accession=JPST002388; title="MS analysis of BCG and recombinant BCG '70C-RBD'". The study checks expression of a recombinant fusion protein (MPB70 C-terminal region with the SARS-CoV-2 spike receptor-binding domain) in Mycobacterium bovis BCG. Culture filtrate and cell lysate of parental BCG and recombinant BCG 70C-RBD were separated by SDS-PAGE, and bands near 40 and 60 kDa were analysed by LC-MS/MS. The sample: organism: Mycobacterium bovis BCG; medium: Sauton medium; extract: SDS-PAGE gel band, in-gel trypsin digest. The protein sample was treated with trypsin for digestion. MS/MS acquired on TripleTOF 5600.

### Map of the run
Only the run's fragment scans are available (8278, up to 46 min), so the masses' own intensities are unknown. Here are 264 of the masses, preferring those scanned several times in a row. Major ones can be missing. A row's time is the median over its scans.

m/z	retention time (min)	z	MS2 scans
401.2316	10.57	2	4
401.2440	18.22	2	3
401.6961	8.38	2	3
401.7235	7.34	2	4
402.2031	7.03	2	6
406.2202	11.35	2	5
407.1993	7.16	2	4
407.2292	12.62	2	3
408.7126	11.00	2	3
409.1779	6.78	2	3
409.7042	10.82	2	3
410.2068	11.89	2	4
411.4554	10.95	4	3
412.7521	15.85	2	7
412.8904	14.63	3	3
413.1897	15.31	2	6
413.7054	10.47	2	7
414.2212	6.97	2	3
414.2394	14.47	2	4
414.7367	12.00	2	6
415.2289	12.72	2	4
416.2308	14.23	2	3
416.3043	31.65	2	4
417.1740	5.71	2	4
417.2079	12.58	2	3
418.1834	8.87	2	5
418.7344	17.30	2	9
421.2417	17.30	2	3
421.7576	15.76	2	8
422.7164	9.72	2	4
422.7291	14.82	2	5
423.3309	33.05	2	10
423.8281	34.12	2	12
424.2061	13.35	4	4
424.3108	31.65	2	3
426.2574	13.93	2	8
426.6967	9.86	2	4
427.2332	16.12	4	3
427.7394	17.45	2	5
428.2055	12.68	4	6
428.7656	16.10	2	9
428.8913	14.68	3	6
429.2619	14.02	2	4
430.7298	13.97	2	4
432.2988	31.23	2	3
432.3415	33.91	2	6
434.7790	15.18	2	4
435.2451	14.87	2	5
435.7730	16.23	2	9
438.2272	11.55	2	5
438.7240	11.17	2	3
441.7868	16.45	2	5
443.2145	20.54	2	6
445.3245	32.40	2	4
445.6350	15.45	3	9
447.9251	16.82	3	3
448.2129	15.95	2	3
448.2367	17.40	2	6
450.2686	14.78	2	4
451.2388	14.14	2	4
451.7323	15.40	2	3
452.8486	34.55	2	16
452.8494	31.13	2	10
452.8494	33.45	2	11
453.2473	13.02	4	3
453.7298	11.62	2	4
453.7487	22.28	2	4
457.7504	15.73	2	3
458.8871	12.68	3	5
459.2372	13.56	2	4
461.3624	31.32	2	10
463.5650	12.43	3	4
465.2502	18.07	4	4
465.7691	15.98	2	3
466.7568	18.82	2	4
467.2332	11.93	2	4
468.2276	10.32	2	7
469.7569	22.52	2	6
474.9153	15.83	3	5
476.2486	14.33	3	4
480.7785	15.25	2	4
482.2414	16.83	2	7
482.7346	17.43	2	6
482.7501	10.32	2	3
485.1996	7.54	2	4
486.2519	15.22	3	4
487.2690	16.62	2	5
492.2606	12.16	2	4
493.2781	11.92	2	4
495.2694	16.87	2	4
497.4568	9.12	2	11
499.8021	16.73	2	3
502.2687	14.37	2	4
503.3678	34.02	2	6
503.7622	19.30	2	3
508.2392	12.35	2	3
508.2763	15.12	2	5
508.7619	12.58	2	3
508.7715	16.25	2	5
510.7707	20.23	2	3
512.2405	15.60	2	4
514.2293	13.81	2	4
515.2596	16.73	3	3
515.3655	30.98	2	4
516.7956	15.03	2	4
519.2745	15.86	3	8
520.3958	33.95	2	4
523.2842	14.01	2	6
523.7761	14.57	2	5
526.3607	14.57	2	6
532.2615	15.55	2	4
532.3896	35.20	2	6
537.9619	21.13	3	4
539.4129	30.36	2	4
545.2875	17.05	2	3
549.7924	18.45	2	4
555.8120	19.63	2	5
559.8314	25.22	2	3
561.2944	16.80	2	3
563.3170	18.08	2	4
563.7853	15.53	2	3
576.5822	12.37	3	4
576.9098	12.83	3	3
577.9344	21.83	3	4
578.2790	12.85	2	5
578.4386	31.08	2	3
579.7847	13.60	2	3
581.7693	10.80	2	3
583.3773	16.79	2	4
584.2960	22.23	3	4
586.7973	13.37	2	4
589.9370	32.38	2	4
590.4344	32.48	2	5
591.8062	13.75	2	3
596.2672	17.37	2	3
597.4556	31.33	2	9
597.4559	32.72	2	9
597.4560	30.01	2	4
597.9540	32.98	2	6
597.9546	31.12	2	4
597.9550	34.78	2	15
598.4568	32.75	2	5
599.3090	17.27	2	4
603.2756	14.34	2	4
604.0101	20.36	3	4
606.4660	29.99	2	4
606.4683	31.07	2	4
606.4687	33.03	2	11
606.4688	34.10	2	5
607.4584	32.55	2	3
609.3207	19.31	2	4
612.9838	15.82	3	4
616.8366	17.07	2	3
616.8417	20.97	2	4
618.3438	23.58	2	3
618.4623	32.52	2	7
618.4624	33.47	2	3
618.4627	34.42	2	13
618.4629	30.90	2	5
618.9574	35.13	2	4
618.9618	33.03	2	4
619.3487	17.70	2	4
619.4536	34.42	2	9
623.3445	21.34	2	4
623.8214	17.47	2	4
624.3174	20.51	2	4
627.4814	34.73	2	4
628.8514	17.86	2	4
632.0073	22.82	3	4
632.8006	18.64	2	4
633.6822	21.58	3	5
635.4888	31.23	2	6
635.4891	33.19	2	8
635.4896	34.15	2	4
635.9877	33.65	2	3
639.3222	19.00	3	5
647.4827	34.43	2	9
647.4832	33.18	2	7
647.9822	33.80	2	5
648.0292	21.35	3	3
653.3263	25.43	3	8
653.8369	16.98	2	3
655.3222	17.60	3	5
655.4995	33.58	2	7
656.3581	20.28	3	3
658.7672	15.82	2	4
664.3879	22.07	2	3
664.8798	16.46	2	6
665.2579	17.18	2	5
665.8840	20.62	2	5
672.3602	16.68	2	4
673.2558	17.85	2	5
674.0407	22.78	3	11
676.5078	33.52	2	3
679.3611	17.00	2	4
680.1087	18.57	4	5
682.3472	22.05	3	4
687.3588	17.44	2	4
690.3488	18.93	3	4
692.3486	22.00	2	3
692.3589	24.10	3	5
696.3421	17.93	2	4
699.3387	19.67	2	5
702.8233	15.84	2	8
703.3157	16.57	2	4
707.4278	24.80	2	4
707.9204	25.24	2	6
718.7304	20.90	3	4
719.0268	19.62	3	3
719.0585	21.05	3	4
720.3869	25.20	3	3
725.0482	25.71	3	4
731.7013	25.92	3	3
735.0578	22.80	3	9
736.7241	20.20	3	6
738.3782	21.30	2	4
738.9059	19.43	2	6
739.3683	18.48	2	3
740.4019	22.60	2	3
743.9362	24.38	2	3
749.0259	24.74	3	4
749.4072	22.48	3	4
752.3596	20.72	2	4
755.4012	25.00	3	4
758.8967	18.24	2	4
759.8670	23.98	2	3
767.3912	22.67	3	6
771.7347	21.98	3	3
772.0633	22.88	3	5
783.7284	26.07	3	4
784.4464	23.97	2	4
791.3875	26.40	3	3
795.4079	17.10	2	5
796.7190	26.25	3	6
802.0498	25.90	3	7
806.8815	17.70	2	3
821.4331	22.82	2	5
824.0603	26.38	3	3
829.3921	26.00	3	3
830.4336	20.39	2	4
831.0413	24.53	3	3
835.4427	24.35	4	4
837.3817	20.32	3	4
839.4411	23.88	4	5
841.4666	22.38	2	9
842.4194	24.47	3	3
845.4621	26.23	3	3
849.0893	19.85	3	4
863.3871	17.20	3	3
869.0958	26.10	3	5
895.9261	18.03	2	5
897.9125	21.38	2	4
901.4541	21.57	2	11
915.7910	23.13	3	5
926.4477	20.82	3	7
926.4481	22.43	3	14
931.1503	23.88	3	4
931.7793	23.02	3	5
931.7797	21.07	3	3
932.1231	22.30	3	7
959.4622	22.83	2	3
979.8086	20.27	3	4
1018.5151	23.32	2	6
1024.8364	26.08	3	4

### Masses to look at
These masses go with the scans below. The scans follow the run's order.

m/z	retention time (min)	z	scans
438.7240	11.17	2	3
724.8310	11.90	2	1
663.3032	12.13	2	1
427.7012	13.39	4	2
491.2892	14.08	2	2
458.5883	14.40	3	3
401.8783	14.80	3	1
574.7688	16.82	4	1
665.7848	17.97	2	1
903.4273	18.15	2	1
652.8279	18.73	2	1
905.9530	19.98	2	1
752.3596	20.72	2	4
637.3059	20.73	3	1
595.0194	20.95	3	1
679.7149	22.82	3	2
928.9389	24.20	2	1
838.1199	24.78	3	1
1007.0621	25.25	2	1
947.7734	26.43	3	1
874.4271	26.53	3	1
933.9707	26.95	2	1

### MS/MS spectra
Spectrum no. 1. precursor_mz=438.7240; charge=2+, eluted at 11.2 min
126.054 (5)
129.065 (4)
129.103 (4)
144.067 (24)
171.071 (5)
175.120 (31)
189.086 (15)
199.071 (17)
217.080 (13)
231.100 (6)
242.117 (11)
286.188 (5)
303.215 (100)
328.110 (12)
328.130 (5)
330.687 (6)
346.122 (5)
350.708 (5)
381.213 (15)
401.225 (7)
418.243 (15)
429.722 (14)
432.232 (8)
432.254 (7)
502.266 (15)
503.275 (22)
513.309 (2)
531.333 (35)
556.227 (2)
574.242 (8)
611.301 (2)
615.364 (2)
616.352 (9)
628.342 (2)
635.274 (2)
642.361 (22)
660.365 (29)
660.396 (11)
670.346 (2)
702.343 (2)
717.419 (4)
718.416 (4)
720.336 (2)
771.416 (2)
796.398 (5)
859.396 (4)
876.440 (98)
Sequence: DTEIDKR
Match confidence: 0.99
Peaks accounted for:
126.054 (5) [unknown]
129.065 (4) [unknown]
129.103 (4) [unknown]
144.067 (24) [unknown]
171.071 (5) [unknown]
175.120 (31) [y1]
189.086 (15) [a2]
199.071 (17) [b2-H2O]
217.080 (13) [b2]
231.100 (6) [internal TE]
242.117 (11) [unknown]
286.188 (5) [y2-NH3]
303.215 (100) [y2]
328.110 (12) [b3-H2O]
328.130 (5) [unknown]
330.687 (6) [y5(2+)]
346.122 (5) [b3]
350.708 (5) [unknown]
381.213 (15) [y6(2+)]
401.225 (7) [y3-NH3]
418.243 (15) [y3]
429.722 (14) [precursor-H2O(2+)]
432.232 (8) [unknown]
432.254 (7) [unknown]
502.266 (15) [unknown]
503.275 (22) [unknown]
513.309 (2) [y4-H2O]
531.333 (35) [y4]
556.227 (2) [b5-H2O]
574.242 (8) [b5]
611.301 (2) [unknown]
615.364 (2) [unknown]
616.352 (9) [unknown]
628.342 (2) [unknown]
635.274 (2) [unknown]
642.361 (22) [y5-H2O]
660.365 (29) [y5]
660.396 (11) [unknown]
670.346 (2) [unknown]
702.343 (2) [b6]
717.419 (4) [unknown]
718.416 (4) [unknown]
720.336 (2) [unknown]
771.416 (2) [unknown]
796.398 (5) [unknown]
859.396 (4) [unknown]
876.440 (98) [precursor]

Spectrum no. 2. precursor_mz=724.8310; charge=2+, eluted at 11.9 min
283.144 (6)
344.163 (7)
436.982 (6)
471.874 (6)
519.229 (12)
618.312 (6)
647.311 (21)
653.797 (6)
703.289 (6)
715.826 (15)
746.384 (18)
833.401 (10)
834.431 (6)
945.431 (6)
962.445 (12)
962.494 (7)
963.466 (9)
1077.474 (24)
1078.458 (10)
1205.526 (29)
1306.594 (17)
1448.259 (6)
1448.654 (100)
Sequence: AATGADESVQTGEGR
Match confidence: 0.99
Peaks accounted for:
283.144 (6) [b4-H2O]
344.163 (7) [y3-NH3]
436.982 (6) [unknown]
471.874 (6) [unknown]
519.229 (12) [unknown]
618.312 (6) [unknown]
647.311 (21) [y6]
653.797 (6) [y13(2+)]
703.289 (6) [b8]
715.826 (15) [precursor-H2O(2+)]
746.384 (18) [y7]
833.401 (10) [y8]
834.431 (6) [unknown]
945.431 (6) [y9-NH3]
962.445 (12) [y9]
962.494 (7) [unknown]
963.466 (9) [unknown]
1077.474 (24) [y10]
1078.458 (10) [unknown]
1205.526 (29) [y12]
1306.594 (17) [y13]
1448.259 (6) [unknown]
1448.654 (100) [precursor]

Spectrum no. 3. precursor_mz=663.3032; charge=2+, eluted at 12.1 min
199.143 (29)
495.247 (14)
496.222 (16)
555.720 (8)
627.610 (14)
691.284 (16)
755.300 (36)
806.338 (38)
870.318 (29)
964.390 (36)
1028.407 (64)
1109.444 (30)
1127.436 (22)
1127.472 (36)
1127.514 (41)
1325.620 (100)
Sequence: VVVGTDGSDSSM(ox)R
Match confidence: 0.90
Peaks accounted for:
199.143 (29) [b2]
495.247 (14) [unknown]
496.222 (16) [y4]
555.720 (8) [y11-NH3(2+)]
627.610 (14) [unknown]
691.284 (16) [unknown]
755.300 (36) [y7]
806.338 (38) [y8-CH4SO]
870.318 (29) [y8]
964.390 (36) [y10-CH4SO]
1028.407 (64) [y10]
1109.444 (30) [y11-H2O]
1127.436 (22) [unknown]
1127.472 (36) [y11]
1127.514 (41) [unknown]
1325.620 (100) [precursor]

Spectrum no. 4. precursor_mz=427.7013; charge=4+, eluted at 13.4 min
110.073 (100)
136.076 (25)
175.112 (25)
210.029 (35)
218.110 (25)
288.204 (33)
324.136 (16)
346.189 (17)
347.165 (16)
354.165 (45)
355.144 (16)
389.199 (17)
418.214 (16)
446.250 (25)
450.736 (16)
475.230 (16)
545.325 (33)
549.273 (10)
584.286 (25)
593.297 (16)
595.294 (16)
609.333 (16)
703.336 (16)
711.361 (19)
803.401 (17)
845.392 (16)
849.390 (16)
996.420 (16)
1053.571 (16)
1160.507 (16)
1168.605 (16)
Sequence: unknown

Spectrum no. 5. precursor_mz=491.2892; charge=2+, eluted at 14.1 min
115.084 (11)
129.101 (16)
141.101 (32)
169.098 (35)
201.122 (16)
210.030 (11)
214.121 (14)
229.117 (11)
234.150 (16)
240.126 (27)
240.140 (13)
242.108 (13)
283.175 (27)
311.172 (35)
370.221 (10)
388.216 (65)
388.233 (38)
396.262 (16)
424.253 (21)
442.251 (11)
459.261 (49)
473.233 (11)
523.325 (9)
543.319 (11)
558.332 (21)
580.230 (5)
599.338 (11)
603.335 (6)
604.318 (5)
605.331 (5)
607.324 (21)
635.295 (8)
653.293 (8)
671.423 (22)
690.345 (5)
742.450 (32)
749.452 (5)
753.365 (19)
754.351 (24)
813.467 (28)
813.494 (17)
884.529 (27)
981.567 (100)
Sequence: PAAALVAPGSK
Match confidence: 0.99
Peaks accounted for:
115.084 (11) [unknown]
129.101 (16) [y1-H2O]
141.101 (32) [a2]
169.098 (35) [b2]
201.122 (16) [unknown]
210.030 (11) [unknown]
214.121 (14) [internal AAA]
229.117 (11) [unknown]
234.150 (16) [y2]
240.126 (27) [unknown]
240.140 (13) [b3]
242.108 (13) [unknown]
283.175 (27) [a4]
311.172 (35) [b4]
370.221 (10) [y4-H2O]
388.216 (65) [y4]
388.233 (38) [unknown]
396.262 (16) [a5]
424.253 (21) [b5]
442.251 (11) [y5-NH3]
459.261 (49) [y5]
473.233 (11) [unknown]
523.325 (9) [b6]
543.319 (11) [unknown]
558.332 (21) [y6]
580.230 (5) [unknown]
599.338 (11) [unknown]
603.335 (6) [unknown]
604.318 (5) [unknown]
605.331 (5) [unknown]
607.324 (21) [unknown]
635.295 (8) [unknown]
653.293 (8) [unknown]
671.423 (22) [y7]
690.345 (5) [unknown]
742.450 (32) [y8]
749.452 (5) [unknown]
753.365 (19) [unknown]
754.351 (24) [unknown]
813.467 (28) [unknown]
813.494 (17) [y9]
884.529 (27) [y10]
981.567 (100) [unknown]

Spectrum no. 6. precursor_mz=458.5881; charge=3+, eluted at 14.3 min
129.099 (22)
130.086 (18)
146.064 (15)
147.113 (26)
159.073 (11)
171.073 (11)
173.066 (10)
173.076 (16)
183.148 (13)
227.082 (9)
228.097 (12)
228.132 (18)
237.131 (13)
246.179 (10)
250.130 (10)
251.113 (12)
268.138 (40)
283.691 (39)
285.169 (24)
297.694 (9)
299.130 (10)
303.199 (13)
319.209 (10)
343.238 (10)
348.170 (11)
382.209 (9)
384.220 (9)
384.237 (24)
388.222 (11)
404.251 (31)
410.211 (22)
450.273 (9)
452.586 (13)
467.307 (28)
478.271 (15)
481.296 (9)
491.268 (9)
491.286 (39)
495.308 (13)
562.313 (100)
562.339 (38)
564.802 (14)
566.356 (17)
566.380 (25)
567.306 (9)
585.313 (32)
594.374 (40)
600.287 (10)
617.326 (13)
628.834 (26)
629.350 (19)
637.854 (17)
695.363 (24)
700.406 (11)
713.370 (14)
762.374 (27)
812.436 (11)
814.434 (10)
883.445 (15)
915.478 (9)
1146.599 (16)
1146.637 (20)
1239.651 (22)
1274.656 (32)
Sequence: VQRPLW(diox)ASTGVK
Match confidence: 0.90
Peaks accounted for:
129.099 (22) [y1-H2O]
130.086 (18) [y1-NH3]
146.064 (15) [unknown]
147.113 (26) [y1]
159.073 (11) [internal AS]
171.073 (11) [unknown]
173.066 (10) [unknown]
173.076 (16) [unknown]
183.148 (13) [unknown]
227.082 (9) [unknown]
228.097 (12) [unknown]
228.132 (18) [b2]
237.131 (13) [y5-H2O(2+)]
246.179 (10) [y2]
250.130 (10) [unknown]
251.113 (12) [unknown]
268.138 (40) [unknown]
283.691 (39) [unknown]
285.169 (24) [internal QR]
297.694 (9) [b5(2+)]
299.130 (10) [unknown]
303.199 (13) [y3]
319.209 (10) [unknown]
343.238 (10) [unknown]
348.170 (11) [unknown]
382.209 (9) [unknown]
384.220 (9) [unknown]
384.237 (24) [b3]
388.222 (11) [unknown]
404.251 (31) [y4]
410.211 (22) [unknown]
450.273 (9) [unknown]
452.586 (13) [precursor-H2O(3+)]
467.307 (28) [unknown]
478.271 (15) [unknown]
481.296 (9) [b4]
491.268 (9) [unknown]
491.286 (39) [y5]
495.308 (13) [internal QRPL]
562.313 (100) [y6]
562.339 (38) [unknown]
564.802 (14) [b10(2+)]
566.356 (17) [unknown]
566.380 (25) [a5]
567.306 (9) [unknown]
585.313 (32) [internal RPLW(diox)]
594.374 (40) [b5]
600.287 (10) [unknown]
617.326 (13) [unknown]
628.834 (26) [y11-H2O(2+)]
629.350 (19) [y11-NH3(2+)]
637.854 (17) [y11(2+)]
695.363 (24) [unknown]
700.406 (11) [unknown]
713.370 (14) [unknown]
762.374 (27) [y7-H2O]
812.436 (11) [b6]
814.434 (10) [unknown]
883.445 (15) [b7]
915.478 (9) [unknown]
1146.599 (16) [unknown]
1146.637 (20) [y10]
1239.651 (22) [unknown]
1274.656 (32) [y11]

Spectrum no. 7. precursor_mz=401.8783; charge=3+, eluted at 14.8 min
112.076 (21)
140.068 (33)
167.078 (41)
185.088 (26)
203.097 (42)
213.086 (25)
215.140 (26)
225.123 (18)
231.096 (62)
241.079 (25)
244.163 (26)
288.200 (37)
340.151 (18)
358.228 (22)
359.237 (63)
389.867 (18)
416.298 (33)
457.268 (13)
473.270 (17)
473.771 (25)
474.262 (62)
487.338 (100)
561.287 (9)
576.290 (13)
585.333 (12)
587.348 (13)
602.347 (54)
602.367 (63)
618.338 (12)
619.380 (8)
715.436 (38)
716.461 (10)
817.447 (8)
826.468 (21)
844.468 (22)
Sequence: EETEIDALRK
Match confidence: 0.99
Peaks accounted for:
112.076 (21) [unknown]
140.068 (33) [unknown]
167.078 (41) [unknown]
185.088 (26) [unknown]
203.097 (42) [unknown]
213.086 (25) [unknown]
215.140 (26) [unknown]
225.123 (18) [unknown]
231.096 (62) [a2]
241.079 (25) [b2-H2O]
244.163 (26) [y4(2+)]
288.200 (37) [unknown]
340.151 (18) [unknown]
358.228 (22) [y6(2+)]
359.237 (63) [unknown]
389.867 (18) [unknown]
416.298 (33) [y3]
457.268 (13) [unknown]
473.270 (17) [y8(2+)]
473.771 (25) [unknown]
474.262 (62) [unknown]
487.338 (100) [y4]
561.287 (9) [unknown]
576.290 (13) [unknown]
585.333 (12) [y5-NH3]
587.348 (13) [unknown]
602.347 (54) [unknown]
602.367 (63) [y5]
618.338 (12) [unknown]
619.380 (8) [unknown]
715.436 (38) [y6]
716.461 (10) [unknown]
817.447 (8) [unknown]
826.468 (21) [y7-H2O]
844.468 (22) [y7]

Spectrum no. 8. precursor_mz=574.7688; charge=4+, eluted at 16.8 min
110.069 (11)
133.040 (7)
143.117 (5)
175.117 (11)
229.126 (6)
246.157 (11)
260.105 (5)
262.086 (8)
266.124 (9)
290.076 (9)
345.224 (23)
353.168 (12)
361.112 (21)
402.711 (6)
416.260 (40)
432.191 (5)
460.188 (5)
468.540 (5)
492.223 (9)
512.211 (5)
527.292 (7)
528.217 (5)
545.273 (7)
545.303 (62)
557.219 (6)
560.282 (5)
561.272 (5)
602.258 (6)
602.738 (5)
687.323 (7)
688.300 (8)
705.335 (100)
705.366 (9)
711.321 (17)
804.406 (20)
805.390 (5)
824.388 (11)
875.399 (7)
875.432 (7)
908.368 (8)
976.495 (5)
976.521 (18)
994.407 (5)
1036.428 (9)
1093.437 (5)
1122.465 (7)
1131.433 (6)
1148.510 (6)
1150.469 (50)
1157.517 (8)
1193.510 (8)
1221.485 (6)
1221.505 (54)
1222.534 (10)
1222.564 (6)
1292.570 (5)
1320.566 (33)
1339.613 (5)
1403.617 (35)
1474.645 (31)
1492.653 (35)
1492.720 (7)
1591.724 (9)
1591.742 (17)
Sequence: AGHGSM(ox)VHDQNAVTAVC(cam)EAVAR
Match confidence: 0.99
Peaks accounted for:
110.069 (11) [imm. H]
133.040 (7) [imm. C(cam)]
143.117 (5) [unknown]
175.117 (11) [y1]
229.126 (6) [y2-NH3]
246.157 (11) [y2]
260.105 (5) [internal VC(cam)]
262.086 (8) [internal C(cam)E-CO]
266.124 (9) [b3]
290.076 (9) [internal C(cam)E]
345.224 (23) [y3]
353.168 (12) [y6(2+)]
361.112 (21) [internal C(cam)EA]
402.711 (6) [y7(2+)]
416.260 (40) [y4]
432.191 (5) [internal TAVC(cam)]
460.188 (5) [internal AVC(cam)E]
468.540 (5) [unknown]
492.223 (9) [unknown]
512.211 (5) [unknown]
527.292 (7) [y5-H2O]
528.217 (5) [unknown]
545.273 (7) [unknown]
545.303 (62) [y5]
557.219 (6) [b6]
560.282 (5) [unknown]
561.272 (5) [unknown]
602.258 (6) [b12-H2O(2+)]
602.738 (5) [b12-NH3(2+)]
687.323 (7) [y6-H2O]
688.300 (8) [y6-NH3]
705.335 (100) [y6]
705.366 (9) [unknown]
711.321 (17) [b14(2+)]
804.406 (20) [y7]
805.390 (5) [unknown]
824.388 (11) [unknown]
875.399 (7) [unknown]
875.432 (7) [y8]
908.368 (8) [b9]
976.495 (5) [y9]
976.521 (18) [unknown]
994.407 (5) [unknown]
1036.428 (9) [b10]
1093.437 (5) [unknown]
1122.465 (7) [a11]
1131.433 (6) [unknown]
1148.510 (6) [unknown]
1150.469 (50) [b11]
1157.517 (8) [b12-CH4SO]
1193.510 (8) [a12]
1221.485 (6) [unknown]
1221.505 (54) [b12]
1222.534 (10) [unknown]
1222.564 (6) [unknown]
1292.570 (5) [a13]
1320.566 (33) [b13]
1339.613 (5) [unknown]
1403.617 (35) [b14-H2O]
1474.645 (31) [b15-H2O]
1492.653 (35) [b15]
1492.720 (7) [unknown]
1591.724 (9) [b16]
1591.742 (17) [unknown]

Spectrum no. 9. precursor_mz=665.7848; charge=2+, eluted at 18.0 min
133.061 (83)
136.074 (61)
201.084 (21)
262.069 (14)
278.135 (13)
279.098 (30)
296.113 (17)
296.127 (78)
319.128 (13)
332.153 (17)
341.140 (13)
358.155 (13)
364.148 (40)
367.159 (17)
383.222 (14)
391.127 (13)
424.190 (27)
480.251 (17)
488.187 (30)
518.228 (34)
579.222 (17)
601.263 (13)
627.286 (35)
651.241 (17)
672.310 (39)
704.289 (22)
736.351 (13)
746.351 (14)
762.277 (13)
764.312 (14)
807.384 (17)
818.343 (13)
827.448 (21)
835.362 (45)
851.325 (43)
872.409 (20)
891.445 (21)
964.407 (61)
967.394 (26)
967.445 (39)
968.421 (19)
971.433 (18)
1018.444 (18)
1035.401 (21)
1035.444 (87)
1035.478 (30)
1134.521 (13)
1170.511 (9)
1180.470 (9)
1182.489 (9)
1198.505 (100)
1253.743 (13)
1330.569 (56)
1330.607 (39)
Sequence: AEYPDQM(ox)LAYN
Match confidence: 0.99
Peaks accounted for:
133.061 (83) [y1]
136.074 (61) [imm. Y]
201.084 (21) [b2]
262.069 (14) [unknown]
278.135 (13) [unknown]
279.098 (30) [y2-NH3]
296.113 (17) [unknown]
296.127 (78) [y2]
319.128 (13) [unknown]
332.153 (17) [unknown]
341.140 (13) [internal PDQ]
358.155 (13) [unknown]
364.148 (40) [b3]
367.159 (17) [y3]
383.222 (14) [unknown]
391.127 (13) [internal DQM(ox)]
424.190 (27) [unknown]
480.251 (17) [y4]
488.187 (30) [internal PDQM(ox)]
518.228 (34) [unknown]
579.222 (17) [unknown]
601.263 (13) [internal PDQM(ox)L]
627.286 (35) [y5]
651.241 (17) [unknown]
672.310 (39) [internal PDQM(ox)LA]
704.289 (22) [b6]
736.351 (13) [unknown]
746.351 (14) [unknown]
762.277 (13) [unknown]
764.312 (14) [unknown]
807.384 (17) [unknown]
818.343 (13) [unknown]
827.448 (21) [unknown]
835.362 (45) [unknown]
851.325 (43) [b7]
872.409 (20) [unknown]
891.445 (21) [unknown]
964.407 (61) [b8]
967.394 (26) [y8]
967.445 (39) [unknown]
968.421 (19) [unknown]
971.433 (18) [b9-CH4SO]
1018.444 (18) [b9-NH3]
1035.401 (21) [unknown]
1035.444 (87) [b9]
1035.478 (30) [unknown]
1134.521 (13) [b10-CH4SO]
1170.511 (9) [a10]
1180.470 (9) [b10-H2O]
1182.489 (9) [unknown]
1198.505 (100) [b10]
1253.743 (13) [unknown]
1330.569 (56) [precursor]
1330.607 (39) [unknown]

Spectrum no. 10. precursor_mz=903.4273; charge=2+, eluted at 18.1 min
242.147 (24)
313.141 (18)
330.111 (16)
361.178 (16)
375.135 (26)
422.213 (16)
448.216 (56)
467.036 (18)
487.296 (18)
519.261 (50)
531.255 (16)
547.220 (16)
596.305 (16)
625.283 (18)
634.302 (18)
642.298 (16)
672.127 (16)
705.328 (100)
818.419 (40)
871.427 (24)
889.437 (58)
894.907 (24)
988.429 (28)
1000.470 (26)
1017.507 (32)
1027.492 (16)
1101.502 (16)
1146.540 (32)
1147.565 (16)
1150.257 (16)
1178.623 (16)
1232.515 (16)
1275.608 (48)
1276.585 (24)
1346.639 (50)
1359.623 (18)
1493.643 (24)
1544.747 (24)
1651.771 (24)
Sequence: LQAM(ox)AEEQALADASADR
Match confidence: 0.90
Peaks accounted for:
242.147 (24) [b2]
313.141 (18) [unknown]
330.111 (16) [unknown]
361.178 (16) [y3]
375.135 (26) [unknown]
422.213 (16) [unknown]
448.216 (56) [y4]
467.036 (18) [unknown]
487.296 (18) [unknown]
519.261 (50) [y5]
531.255 (16) [b5]
547.220 (16) [unknown]
596.305 (16) [b6-CH4SO]
625.283 (18) [unknown]
634.302 (18) [y6]
642.298 (16) [b6-H2O]
672.127 (16) [unknown]
705.328 (100) [y7]
818.419 (40) [y8]
871.427 (24) [y9-H2O]
889.437 (58) [y9]
894.907 (24) [precursor-NH3(2+)]
988.429 (28) [b9]
1000.470 (26) [y10-NH3]
1017.507 (32) [y10]
1027.492 (16) [unknown]
1101.502 (16) [b10]
1146.540 (32) [y11]
1147.565 (16) [unknown]
1150.257 (16) [unknown]
1178.623 (16) [unknown]
1232.515 (16) [unknown]
1275.608 (48) [y12]
1276.585 (24) [unknown]
1346.639 (50) [y13]
1359.623 (18) [unknown]
1493.643 (24) [y14]
1544.747 (24) [unknown]
1651.771 (24) [unknown]

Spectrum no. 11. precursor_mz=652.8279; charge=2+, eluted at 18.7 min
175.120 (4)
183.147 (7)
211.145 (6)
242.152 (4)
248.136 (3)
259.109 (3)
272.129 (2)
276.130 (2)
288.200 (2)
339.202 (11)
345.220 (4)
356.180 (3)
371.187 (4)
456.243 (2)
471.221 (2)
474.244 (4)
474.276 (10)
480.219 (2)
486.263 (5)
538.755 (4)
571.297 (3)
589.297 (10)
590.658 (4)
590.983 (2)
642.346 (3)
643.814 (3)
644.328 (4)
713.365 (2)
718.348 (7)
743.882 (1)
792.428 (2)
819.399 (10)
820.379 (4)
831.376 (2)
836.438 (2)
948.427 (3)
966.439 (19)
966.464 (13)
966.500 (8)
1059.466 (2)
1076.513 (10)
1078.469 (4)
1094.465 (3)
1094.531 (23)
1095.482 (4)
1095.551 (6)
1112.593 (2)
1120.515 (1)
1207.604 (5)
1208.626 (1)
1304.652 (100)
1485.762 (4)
Sequence: PLQFTEDEGIR
Match confidence: 0.99
Peaks accounted for:
175.120 (4) [y1]
183.147 (7) [a2]
211.145 (6) [b2]
242.152 (4) [internal LQ]
248.136 (3) [unknown]
259.109 (3) [unknown]
272.129 (2) [unknown]
276.130 (2) [unknown]
288.200 (2) [y2]
339.202 (11) [b3]
345.220 (4) [y3]
356.180 (3) [unknown]
371.187 (4) [unknown]
456.243 (2) [y4-H2O]
471.221 (2) [unknown]
474.244 (4) [unknown]
474.276 (10) [y4]
480.219 (2) [unknown]
486.263 (5) [b4]
538.755 (4) [y9-H2O(2+)]
571.297 (3) [y5-H2O]
589.297 (10) [y5]
590.658 (4) [unknown]
590.983 (2) [unknown]
642.346 (3) [unknown]
643.814 (3) [precursor-H2O(2+)]
644.328 (4) [precursor-NH3(2+)]
713.365 (2) [unknown]
718.348 (7) [y6]
743.882 (1) [unknown]
792.428 (2) [unknown]
819.399 (10) [y7]
820.379 (4) [unknown]
831.376 (2) [b7]
836.438 (2) [unknown]
948.427 (3) [y8-H2O]
966.439 (19) [unknown]
966.464 (13) [y8]
966.500 (8) [unknown]
1059.466 (2) [unknown]
1076.513 (10) [y9-H2O]
1078.469 (4) [unknown]
1094.465 (3) [unknown]
1094.531 (23) [y9]
1095.482 (4) [unknown]
1095.551 (6) [y9+i]
1112.593 (2) [unknown]
1120.515 (1) [unknown]
1207.604 (5) [y10]
1208.626 (1) [y10+i]
1304.652 (100) [precursor]
1485.762 (4) [unknown]

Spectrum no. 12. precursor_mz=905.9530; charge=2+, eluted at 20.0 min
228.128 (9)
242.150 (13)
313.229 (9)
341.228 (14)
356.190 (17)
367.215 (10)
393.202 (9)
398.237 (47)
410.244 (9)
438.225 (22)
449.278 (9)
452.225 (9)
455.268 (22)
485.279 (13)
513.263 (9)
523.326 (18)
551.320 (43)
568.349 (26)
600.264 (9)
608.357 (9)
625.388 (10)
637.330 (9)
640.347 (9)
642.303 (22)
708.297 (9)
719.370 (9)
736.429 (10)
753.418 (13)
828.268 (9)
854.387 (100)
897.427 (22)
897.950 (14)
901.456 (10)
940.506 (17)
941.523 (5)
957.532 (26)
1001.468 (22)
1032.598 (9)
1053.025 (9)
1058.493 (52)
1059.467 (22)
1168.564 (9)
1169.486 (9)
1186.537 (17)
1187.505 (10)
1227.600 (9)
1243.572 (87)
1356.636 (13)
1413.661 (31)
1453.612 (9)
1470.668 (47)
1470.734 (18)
Sequence: IGAVNLGQGFPDEDGPPK
Match confidence: 0.99
Peaks accounted for:
228.128 (9) [unknown]
242.150 (13) [b3]
313.229 (9) [a4]
341.228 (14) [b4]
356.190 (17) [internal LGQG]
367.215 (10) [unknown]
393.202 (9) [unknown]
398.237 (47) [y4]
410.244 (9) [unknown]
438.225 (22) [b5-NH3]
449.278 (9) [unknown]
452.225 (9) [unknown]
455.268 (22) [b5]
485.279 (13) [unknown]
513.263 (9) [y5]
523.326 (18) [unknown]
551.320 (43) [b6-NH3]
568.349 (26) [b6]
600.264 (9) [unknown]
608.357 (9) [b7-NH3]
625.388 (10) [b7]
637.330 (9) [unknown]
640.347 (9) [unknown]
642.303 (22) [y6]
708.297 (9) [unknown]
719.370 (9) [unknown]
736.429 (10) [unknown]
753.418 (13) [b8]
828.268 (9) [unknown]
854.387 (100) [y8]
897.427 (22) [precursor-NH3(2+)]
897.950 (14) [unknown]
901.456 (10) [unknown]
940.506 (17) [b10-NH3]
941.523 (5) [b10-NH3+i]
957.532 (26) [b10]
1001.468 (22) [y9]
1032.598 (9) [unknown]
1053.025 (9) [unknown]
1058.493 (52) [y10]
1059.467 (22) [unknown]
1168.564 (9) [y11-H2O]
1169.486 (9) [y11-NH3]
1186.537 (17) [y11]
1187.505 (10) [unknown]
1227.600 (9) [unknown]
1243.572 (87) [y12]
1356.636 (13) [y13]
1413.661 (31) [b14]
1453.612 (9) [b15-NH3]
1470.668 (47) [b15]
1470.734 (18) [unknown]

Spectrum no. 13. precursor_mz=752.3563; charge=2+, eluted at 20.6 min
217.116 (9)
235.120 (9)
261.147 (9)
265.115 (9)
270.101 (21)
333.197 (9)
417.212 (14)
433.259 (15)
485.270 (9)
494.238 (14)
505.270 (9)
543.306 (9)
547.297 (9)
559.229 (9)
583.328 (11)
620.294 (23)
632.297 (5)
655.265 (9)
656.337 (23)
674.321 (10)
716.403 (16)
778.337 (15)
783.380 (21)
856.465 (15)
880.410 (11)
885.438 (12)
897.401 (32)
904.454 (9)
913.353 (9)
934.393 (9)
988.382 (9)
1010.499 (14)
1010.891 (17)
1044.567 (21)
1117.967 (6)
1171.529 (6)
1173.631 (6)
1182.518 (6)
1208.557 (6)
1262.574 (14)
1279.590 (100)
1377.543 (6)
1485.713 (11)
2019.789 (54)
Sequence: (pyro)-QLPGDINYDATTGR
Match confidence: 0.99
Peaks accounted for:
217.116 (9) [unknown]
235.120 (9) [unknown]
261.147 (9) [unknown]
265.115 (9) [unknown]
270.101 (21) [unknown]
333.197 (9) [y3]
417.212 (14) [y4-NH3]
433.259 (15) [unknown]
485.270 (9) [unknown]
494.238 (14) [b5]
505.270 (9) [y5]
543.306 (9) [unknown]
547.297 (9) [unknown]
559.229 (9) [unknown]
583.328 (11) [unknown]
620.294 (23) [y6]
632.297 (5) [unknown]
655.265 (9) [unknown]
656.337 (23) [unknown]
674.321 (10) [unknown]
716.403 (16) [unknown]
778.337 (15) [unknown]
783.380 (21) [y7]
856.465 (15) [unknown]
880.410 (11) [y8-NH3]
885.438 (12) [unknown]
897.401 (32) [y8]
904.454 (9) [unknown]
913.353 (9) [unknown]
934.393 (9) [unknown]
988.382 (9) [unknown]
1010.499 (14) [y9]
1010.891 (17) [unknown]
1044.567 (21) [unknown]
1117.967 (6) [unknown]
1171.529 (6) [b11]
1173.631 (6) [unknown]
1182.518 (6) [y11]
1208.557 (6) [unknown]
1262.574 (14) [y12-NH3]
1279.590 (100) [y12]
1377.543 (6) [unknown]
1485.713 (11) [unknown]
2019.789 (54) [unknown]

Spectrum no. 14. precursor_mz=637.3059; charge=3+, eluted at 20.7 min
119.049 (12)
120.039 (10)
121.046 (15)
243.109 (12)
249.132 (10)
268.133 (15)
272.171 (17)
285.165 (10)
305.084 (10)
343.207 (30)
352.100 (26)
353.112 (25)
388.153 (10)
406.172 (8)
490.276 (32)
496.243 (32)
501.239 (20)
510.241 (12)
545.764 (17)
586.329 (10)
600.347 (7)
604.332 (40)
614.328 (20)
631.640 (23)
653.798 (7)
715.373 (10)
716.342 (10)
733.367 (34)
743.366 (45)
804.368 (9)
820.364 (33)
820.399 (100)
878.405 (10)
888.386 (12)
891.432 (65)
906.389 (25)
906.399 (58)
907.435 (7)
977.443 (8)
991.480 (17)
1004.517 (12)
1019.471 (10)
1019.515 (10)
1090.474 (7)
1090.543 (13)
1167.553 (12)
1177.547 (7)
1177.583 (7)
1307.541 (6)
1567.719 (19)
Sequence: QRDTLEM(diox)IASENFAPR
Match confidence: 0.90
Peaks accounted for:
119.049 (12) [unknown]
120.039 (10) [unknown]
121.046 (15) [unknown]
243.109 (12) [unknown]
249.132 (10) [unknown]
268.133 (15) [b2-NH3]
272.171 (17) [y2]
285.165 (10) [b2]
305.084 (10) [unknown]
343.207 (30) [y3]
352.100 (26) [unknown]
353.112 (25) [unknown]
388.153 (10) [unknown]
406.172 (8) [unknown]
490.276 (32) [y4]
496.243 (32) [unknown]
501.239 (20) [b4]
510.241 (12) [b8(2+)]
545.764 (17) [b9(2+)]
586.329 (10) [a5]
600.347 (7) [unknown]
604.332 (40) [y5]
614.328 (20) [b5]
631.640 (23) [precursor-NH3(3+)]
653.798 (7) [b11(2+)]
715.373 (10) [y6-H2O]
716.342 (10) [y6-NH3]
733.367 (34) [y6]
743.366 (45) [b6]
804.368 (9) [y14-H2O(2+)]
820.364 (33) [unknown]
820.399 (100) [y7]
878.405 (10) [a7]
888.386 (12) [b7-H2O]
891.432 (65) [y8]
906.389 (25) [unknown]
906.399 (58) [b7]
907.435 (7) [unknown]
977.443 (8) [unknown]
991.480 (17) [a8]
1004.517 (12) [y9]
1019.471 (10) [b8]
1019.515 (10) [unknown]
1090.474 (7) [unknown]
1090.543 (13) [b9]
1167.553 (12) [y10]
1177.547 (7) [b10]
1177.583 (7) [unknown]
1307.541 (6) [unknown]
1567.719 (19) [b13]

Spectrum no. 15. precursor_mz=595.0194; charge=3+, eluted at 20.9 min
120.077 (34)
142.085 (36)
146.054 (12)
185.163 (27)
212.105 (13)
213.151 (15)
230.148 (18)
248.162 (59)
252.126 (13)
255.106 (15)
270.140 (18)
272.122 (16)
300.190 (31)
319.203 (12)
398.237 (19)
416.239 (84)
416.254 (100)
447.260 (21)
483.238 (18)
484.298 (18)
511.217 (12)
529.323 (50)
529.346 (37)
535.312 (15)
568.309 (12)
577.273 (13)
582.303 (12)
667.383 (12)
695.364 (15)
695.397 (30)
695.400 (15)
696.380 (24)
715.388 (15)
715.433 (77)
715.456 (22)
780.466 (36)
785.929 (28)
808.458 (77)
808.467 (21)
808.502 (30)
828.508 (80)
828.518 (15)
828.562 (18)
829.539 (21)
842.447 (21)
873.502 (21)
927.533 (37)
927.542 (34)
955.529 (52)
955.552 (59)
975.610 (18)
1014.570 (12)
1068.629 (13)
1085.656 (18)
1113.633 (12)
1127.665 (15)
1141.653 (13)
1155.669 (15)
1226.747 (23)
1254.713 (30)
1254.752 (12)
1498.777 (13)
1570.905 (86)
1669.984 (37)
Sequence: no confident match

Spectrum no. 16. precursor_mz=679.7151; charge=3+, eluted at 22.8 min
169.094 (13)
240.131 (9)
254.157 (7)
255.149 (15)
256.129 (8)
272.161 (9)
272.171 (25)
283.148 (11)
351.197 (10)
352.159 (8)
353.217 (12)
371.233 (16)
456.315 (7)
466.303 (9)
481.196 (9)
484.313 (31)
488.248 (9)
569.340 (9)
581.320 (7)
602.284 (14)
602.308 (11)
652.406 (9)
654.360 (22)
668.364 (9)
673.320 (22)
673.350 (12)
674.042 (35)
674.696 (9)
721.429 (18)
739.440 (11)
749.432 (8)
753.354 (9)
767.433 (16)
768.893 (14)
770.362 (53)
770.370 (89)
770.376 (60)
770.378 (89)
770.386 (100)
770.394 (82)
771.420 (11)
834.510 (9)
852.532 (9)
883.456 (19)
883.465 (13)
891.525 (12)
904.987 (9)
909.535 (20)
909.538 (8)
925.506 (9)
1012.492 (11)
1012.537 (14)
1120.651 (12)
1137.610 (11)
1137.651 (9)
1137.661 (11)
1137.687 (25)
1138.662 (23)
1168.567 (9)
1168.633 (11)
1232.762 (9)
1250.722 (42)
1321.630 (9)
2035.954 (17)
Sequence: unidentified

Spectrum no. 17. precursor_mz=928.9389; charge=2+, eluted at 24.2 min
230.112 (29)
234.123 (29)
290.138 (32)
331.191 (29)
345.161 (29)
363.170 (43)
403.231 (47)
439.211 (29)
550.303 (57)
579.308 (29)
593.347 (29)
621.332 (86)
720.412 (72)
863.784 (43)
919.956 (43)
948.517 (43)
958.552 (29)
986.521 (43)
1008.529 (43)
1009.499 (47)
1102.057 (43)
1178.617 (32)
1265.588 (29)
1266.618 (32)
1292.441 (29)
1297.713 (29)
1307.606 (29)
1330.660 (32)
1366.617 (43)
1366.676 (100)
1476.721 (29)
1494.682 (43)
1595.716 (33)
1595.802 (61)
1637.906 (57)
Sequence: NFTQTSDDEVVAFLDR
Match confidence: 0.99
Peaks accounted for:
230.112 (29) [internal TQ]
234.123 (29) [a2]
290.138 (32) [y2]
331.191 (29) [unknown]
345.161 (29) [b3-H2O]
363.170 (43) [b3]
403.231 (47) [y3]
439.211 (29) [unknown]
550.303 (57) [y4]
579.308 (29) [unknown]
593.347 (29) [unknown]
621.332 (86) [y5]
720.412 (72) [y6]
863.784 (43) [unknown]
919.956 (43) [precursor-H2O(2+)]
948.517 (43) [y8]
958.552 (29) [unknown]
986.521 (43) [unknown]
1008.529 (43) [unknown]
1009.499 (47) [unknown]
1102.057 (43) [unknown]
1178.617 (32) [unknown]
1265.588 (29) [y11]
1266.618 (32) [unknown]
1292.441 (29) [unknown]
1297.713 (29) [unknown]
1307.606 (29) [b12]
1330.660 (32) [unknown]
1366.617 (43) [unknown]
1366.676 (100) [y12]
1476.721 (29) [y13-H2O]
1494.682 (43) [y13]
1595.716 (33) [y14]
1595.802 (61) [unknown]
1637.906 (57) [unknown]

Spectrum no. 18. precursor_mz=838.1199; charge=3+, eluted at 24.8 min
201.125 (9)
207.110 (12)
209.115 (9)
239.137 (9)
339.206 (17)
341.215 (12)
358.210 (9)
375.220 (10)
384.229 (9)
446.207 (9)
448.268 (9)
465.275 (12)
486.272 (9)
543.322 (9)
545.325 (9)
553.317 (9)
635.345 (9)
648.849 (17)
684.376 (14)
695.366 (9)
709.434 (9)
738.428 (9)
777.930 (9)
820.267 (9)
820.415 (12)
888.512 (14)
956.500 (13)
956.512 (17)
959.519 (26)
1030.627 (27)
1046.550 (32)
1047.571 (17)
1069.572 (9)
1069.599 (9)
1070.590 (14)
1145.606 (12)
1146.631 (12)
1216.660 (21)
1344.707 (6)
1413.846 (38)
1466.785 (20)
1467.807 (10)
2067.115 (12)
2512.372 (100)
Sequence: VPDRYPEVIVQAVSADDIVSAIR
Match confidence: 0.90
Peaks accounted for:
201.125 (9) [unknown]
207.110 (12) [unknown]
209.115 (9) [unknown]
239.137 (9) [unknown]
339.206 (17) [unknown]
341.215 (12) [internal IVQ]
358.210 (9) [unknown]
375.220 (10) [unknown]
384.229 (9) [unknown]
446.207 (9) [unknown]
448.268 (9) [unknown]
465.275 (12) [unknown]
486.272 (9) [unknown]
543.322 (9) [unknown]
545.325 (9) [y5]
553.317 (9) [unknown]
635.345 (9) [unknown]
648.849 (17) [b11(2+)]
684.376 (14) [b12(2+)]
695.366 (9) [unknown]
709.434 (9) [unknown]
738.428 (9) [unknown]
777.930 (9) [unknown]
820.267 (9) [unknown]
820.415 (12) [unknown]
888.512 (14) [y8]
956.500 (13) [b8]
956.512 (17) [unknown]
959.519 (26) [y9]
1030.627 (27) [unknown]
1046.550 (32) [y10]
1047.571 (17) [y10+i]
1069.572 (9) [b9]
1069.599 (9) [unknown]
1070.590 (14) [unknown]
1145.606 (12) [y11]
1146.631 (12) [unknown]
1216.660 (21) [y12]
1344.707 (6) [y13]
1413.846 (38) [unknown]
1466.785 (20) [b13]
1467.807 (10) [b13+i]
2067.115 (12) [b19]
2512.372 (100) [precursor]

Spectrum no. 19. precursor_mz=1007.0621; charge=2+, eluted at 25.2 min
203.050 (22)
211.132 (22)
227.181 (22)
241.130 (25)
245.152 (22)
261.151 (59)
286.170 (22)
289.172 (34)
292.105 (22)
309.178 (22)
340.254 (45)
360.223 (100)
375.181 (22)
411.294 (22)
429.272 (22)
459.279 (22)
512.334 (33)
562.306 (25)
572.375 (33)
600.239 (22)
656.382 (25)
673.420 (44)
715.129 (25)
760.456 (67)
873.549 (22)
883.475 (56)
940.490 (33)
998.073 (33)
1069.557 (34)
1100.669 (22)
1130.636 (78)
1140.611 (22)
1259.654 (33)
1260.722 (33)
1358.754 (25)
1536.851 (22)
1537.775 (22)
Sequence: LIIAEDVEGEALSTLVVNK
Match confidence: 0.99
Peaks accounted for:
203.050 (22) [unknown]
211.132 (22) [unknown]
227.181 (22) [b2]
241.130 (25) [unknown]
245.152 (22) [unknown]
261.151 (59) [y2]
286.170 (22) [unknown]
289.172 (34) [unknown]
292.105 (22) [unknown]
309.178 (22) [unknown]
340.254 (45) [b3]
360.223 (100) [y3]
375.181 (22) [unknown]
411.294 (22) [b4]
429.272 (22) [unknown]
459.279 (22) [y4]
512.334 (33) [unknown]
562.306 (25) [unknown]
572.375 (33) [y5]
600.239 (22) [unknown]
656.382 (25) [y6-NH3]
673.420 (44) [y6]
715.129 (25) [unknown]
760.456 (67) [y7]
873.549 (22) [y8]
883.475 (56) [b8]
940.490 (33) [b9]
998.073 (33) [precursor-H2O(2+)]
1069.557 (34) [b10]
1100.669 (22) [unknown]
1130.636 (78) [y11]
1140.611 (22) [b11]
1259.654 (33) [y12]
1260.722 (33) [unknown]
1358.754 (25) [y13]
1536.851 (22) [b15-H2O]
1537.775 (22) [unknown]

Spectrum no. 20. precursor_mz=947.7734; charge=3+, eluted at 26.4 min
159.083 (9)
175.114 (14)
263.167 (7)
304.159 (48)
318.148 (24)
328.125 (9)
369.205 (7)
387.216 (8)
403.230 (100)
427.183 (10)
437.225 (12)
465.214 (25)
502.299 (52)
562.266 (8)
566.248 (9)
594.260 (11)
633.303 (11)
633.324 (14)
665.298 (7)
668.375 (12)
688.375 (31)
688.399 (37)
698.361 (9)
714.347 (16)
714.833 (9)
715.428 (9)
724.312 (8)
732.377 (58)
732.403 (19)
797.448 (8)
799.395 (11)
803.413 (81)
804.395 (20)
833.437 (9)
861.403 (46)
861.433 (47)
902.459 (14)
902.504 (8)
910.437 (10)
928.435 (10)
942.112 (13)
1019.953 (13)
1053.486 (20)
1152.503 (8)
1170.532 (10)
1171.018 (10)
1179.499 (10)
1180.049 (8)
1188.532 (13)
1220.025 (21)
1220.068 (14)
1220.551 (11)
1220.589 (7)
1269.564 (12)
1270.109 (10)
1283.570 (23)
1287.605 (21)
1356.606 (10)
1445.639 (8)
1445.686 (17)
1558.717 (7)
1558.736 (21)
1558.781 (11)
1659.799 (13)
Sequence: VAM(ox)FPAVEPDDVSALTEC(triox)VDWVVER
Match confidence: 0.90
Peaks accounted for:
159.083 (9) [unknown]
175.114 (14) [y1]
263.167 (7) [unknown]
304.159 (48) [y2]
318.148 (24) [b3]
328.125 (9) [unknown]
369.205 (7) [unknown]
387.216 (8) [unknown]
403.230 (100) [y3]
427.183 (10) [internal PDDV]
437.225 (12) [a4]
465.214 (25) [b4]
502.299 (52) [y4]
562.266 (8) [b5]
566.248 (9) [unknown]
594.260 (11) [unknown]
633.303 (11) [b6]
633.324 (14) [unknown]
665.298 (7) [unknown]
668.375 (12) [b7-CH4SO]
688.375 (31) [y5]
688.399 (37) [unknown]
698.361 (9) [unknown]
714.347 (16) [b7-H2O]
714.833 (9) [unknown]
715.428 (9) [unknown]
724.312 (8) [unknown]
732.377 (58) [b7]
732.403 (19) [unknown]
797.448 (8) [unknown]
799.395 (11) [unknown]
803.413 (81) [y6]
804.395 (20) [unknown]
833.437 (9) [unknown]
861.403 (46) [b8]
861.433 (47) [unknown]
902.459 (14) [y7]
902.504 (8) [unknown]
910.437 (10) [unknown]
928.435 (10) [unknown]
942.112 (13) [precursor-NH3(3+)]
1019.953 (13) [unknown]
1053.486 (20) [y8]
1152.503 (8) [unknown]
1170.532 (10) [b11-H2O]
1171.018 (10) [unknown]
1179.499 (10) [unknown]
1180.049 (8) [y21-H2O(2+)]
1188.532 (13) [b11]
1220.025 (21) [unknown]
1220.068 (14) [unknown]
1220.551 (11) [unknown]
1220.589 (7) [unknown]
1269.564 (12) [b12-H2O]
1270.109 (10) [unknown]
1283.570 (23) [y10]
1287.605 (21) [b12]
1356.606 (10) [b13-H2O]
1445.639 (8) [b14]
1445.686 (17) [unknown]
1558.717 (7) [unknown]
1558.736 (21) [b15]
1558.781 (11) [unknown]
1659.799 (13) [b16]

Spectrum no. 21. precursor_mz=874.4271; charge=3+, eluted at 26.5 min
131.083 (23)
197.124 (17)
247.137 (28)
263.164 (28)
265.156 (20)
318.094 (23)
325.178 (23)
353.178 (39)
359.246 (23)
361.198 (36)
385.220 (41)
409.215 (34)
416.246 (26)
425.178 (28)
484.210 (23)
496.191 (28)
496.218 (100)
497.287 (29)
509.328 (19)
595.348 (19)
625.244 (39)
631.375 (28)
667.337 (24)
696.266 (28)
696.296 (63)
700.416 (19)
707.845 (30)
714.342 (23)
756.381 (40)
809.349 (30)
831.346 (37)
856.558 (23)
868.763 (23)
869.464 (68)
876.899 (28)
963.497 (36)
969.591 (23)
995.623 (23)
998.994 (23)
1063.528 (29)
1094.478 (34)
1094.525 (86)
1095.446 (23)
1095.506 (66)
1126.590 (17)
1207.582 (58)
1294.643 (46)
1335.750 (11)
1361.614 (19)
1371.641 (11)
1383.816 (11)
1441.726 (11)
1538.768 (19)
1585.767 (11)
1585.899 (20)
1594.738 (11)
Sequence: EQIAATAAISAGDQSIGDLIAEAM(diox)DK
Match confidence: 0.40
Peaks accounted for:
131.083 (23) [unknown]
197.124 (17) [unknown]
247.137 (28) [unknown]
263.164 (28) [unknown]
265.156 (20) [unknown]
318.094 (23) [unknown]
325.178 (23) [unknown]
353.178 (39) [b3-H2O]
359.246 (23) [unknown]
361.198 (36) [unknown]
385.220 (41) [unknown]
409.215 (34) [unknown]
416.246 (26) [unknown]
425.178 (28) [y3]
484.210 (23) [unknown]
496.191 (28) [unknown]
496.218 (100) [y4]
497.287 (29) [unknown]
509.328 (19) [unknown]
595.348 (19) [unknown]
625.244 (39) [y5]
631.375 (28) [unknown]
667.337 (24) [b7-H2O]
696.266 (28) [unknown]
696.296 (63) [y6]
700.416 (19) [unknown]
707.845 (30) [unknown]
714.342 (23) [unknown]
756.381 (40) [b8]
809.349 (30) [y7]
831.346 (37) [unknown]
856.558 (23) [unknown]
868.763 (23) [precursor-NH3(3+)]
869.464 (68) [b9]
876.899 (28) [y17(2+)]
963.497 (36) [unknown]
969.591 (23) [unknown]
995.623 (23) [unknown]
998.994 (23) [unknown]
1063.528 (29) [unknown]
1094.478 (34) [unknown]
1094.525 (86) [y10]
1095.446 (23) [unknown]
1095.506 (66) [unknown]
1126.590 (17) [unknown]
1207.582 (58) [y11]
1294.643 (46) [y12]
1335.750 (11) [unknown]
1361.614 (19) [unknown]
1371.641 (11) [unknown]
1383.816 (11) [unknown]
1441.726 (11) [unknown]
1538.768 (19) [unknown]
1585.767 (11) [unknown]
1585.899 (20) [unknown]
1594.738 (11) [y15]

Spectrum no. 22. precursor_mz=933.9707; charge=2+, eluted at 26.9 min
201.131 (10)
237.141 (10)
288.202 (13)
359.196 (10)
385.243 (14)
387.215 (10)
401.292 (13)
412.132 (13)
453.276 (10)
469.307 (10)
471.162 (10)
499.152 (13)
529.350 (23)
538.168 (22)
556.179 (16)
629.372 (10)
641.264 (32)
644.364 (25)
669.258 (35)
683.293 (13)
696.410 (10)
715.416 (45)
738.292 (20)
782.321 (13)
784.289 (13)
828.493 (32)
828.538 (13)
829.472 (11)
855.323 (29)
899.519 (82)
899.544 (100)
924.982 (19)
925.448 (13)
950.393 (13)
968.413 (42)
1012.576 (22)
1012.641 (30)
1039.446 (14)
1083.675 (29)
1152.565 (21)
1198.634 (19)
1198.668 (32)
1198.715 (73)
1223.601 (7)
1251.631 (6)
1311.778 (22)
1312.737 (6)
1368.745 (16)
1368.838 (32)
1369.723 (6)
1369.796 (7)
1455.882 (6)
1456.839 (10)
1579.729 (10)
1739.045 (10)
Sequence: M(ox)C(triox)LSGIDAIALADQLIR
Match confidence: 0.90
Peaks accounted for:
201.131 (10) [unknown]
237.141 (10) [unknown]
288.202 (13) [y2]
359.196 (10) [unknown]
385.243 (14) [unknown]
387.215 (10) [unknown]
401.292 (13) [y3]
412.132 (13) [b3]
453.276 (10) [unknown]
469.307 (10) [unknown]
471.162 (10) [a4]
499.152 (13) [b4]
529.350 (23) [y4]
538.168 (22) [b5-H2O]
556.179 (16) [b5]
629.372 (10) [unknown]
641.264 (32) [a6]
644.364 (25) [y5]
669.258 (35) [b6]
683.293 (13) [unknown]
696.410 (10) [unknown]
715.416 (45) [y6]
738.292 (20) [unknown]
782.321 (13) [unknown]
784.289 (13) [b7]
828.493 (32) [y7]
828.538 (13) [unknown]
829.472 (11) [unknown]
855.323 (29) [b8]
899.519 (82) [y8]
899.544 (100) [unknown]
924.982 (19) [precursor-H2O(2+)]
925.448 (13) [precursor-NH3(2+)]
950.393 (13) [b9-H2O]
968.413 (42) [b9]
1012.576 (22) [unknown]
1012.641 (30) [y9]
1039.446 (14) [b10]
1083.675 (29) [y10]
1152.565 (21) [b11]
1198.634 (19) [unknown]
1198.668 (32) [y11]
1198.715 (73) [unknown]
1223.601 (7) [b12]
1251.631 (6) [unknown]
1311.778 (22) [y12]
1312.737 (6) [unknown]
1368.745 (16) [y13]
1368.838 (32) [unknown]
1369.723 (6) [unknown]
1369.796 (7) [unknown]
1455.882 (6) [unknown]
1456.839 (10) [unknown]
1579.729 (10) [b15]
1739.045 (10) [unknown]

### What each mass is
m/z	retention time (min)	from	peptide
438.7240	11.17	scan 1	DTEIDKR
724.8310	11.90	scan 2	AATGADESVQTGEGR
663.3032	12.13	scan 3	VVVGTDGSDSSM(ox)R
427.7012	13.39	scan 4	unlabelled
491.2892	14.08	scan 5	PAAALVAPGSK
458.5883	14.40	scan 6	VQRPLW(diox)ASTGVK
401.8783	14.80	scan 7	EETEIDALRK
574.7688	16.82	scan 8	AGHGSM(ox)VHDQNAVTAVC(cam)EAVAR
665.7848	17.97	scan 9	AEYPDQM(ox)LAYN
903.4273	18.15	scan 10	LQAM(ox)AEEQALADASADR
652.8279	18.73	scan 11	PLQFTEDEGIR
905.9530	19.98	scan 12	IGAVNLGQGFPDEDGPPK
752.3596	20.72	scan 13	(pyro)-QLPGDINYDATTGR
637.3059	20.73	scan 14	QRDTLEM(diox)IASENFAPR
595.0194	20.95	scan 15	unlabelled
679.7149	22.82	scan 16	unlabelled
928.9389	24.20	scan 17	NFTQTSDDEVVAFLDR
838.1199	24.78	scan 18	VPDRYPEVIVQAVSADDIVSAIR
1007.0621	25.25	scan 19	LIIAEDVEGEALSTLVVNK
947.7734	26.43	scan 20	VAM(ox)FPAVEPDDVSALTEC(triox)VDWVVER
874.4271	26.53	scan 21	EQIAATAAISAGDQSIGDLIAEAM(diox)DK (only a guess)
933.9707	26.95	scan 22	M(ox)C(triox)LSGIDAIALADQLIR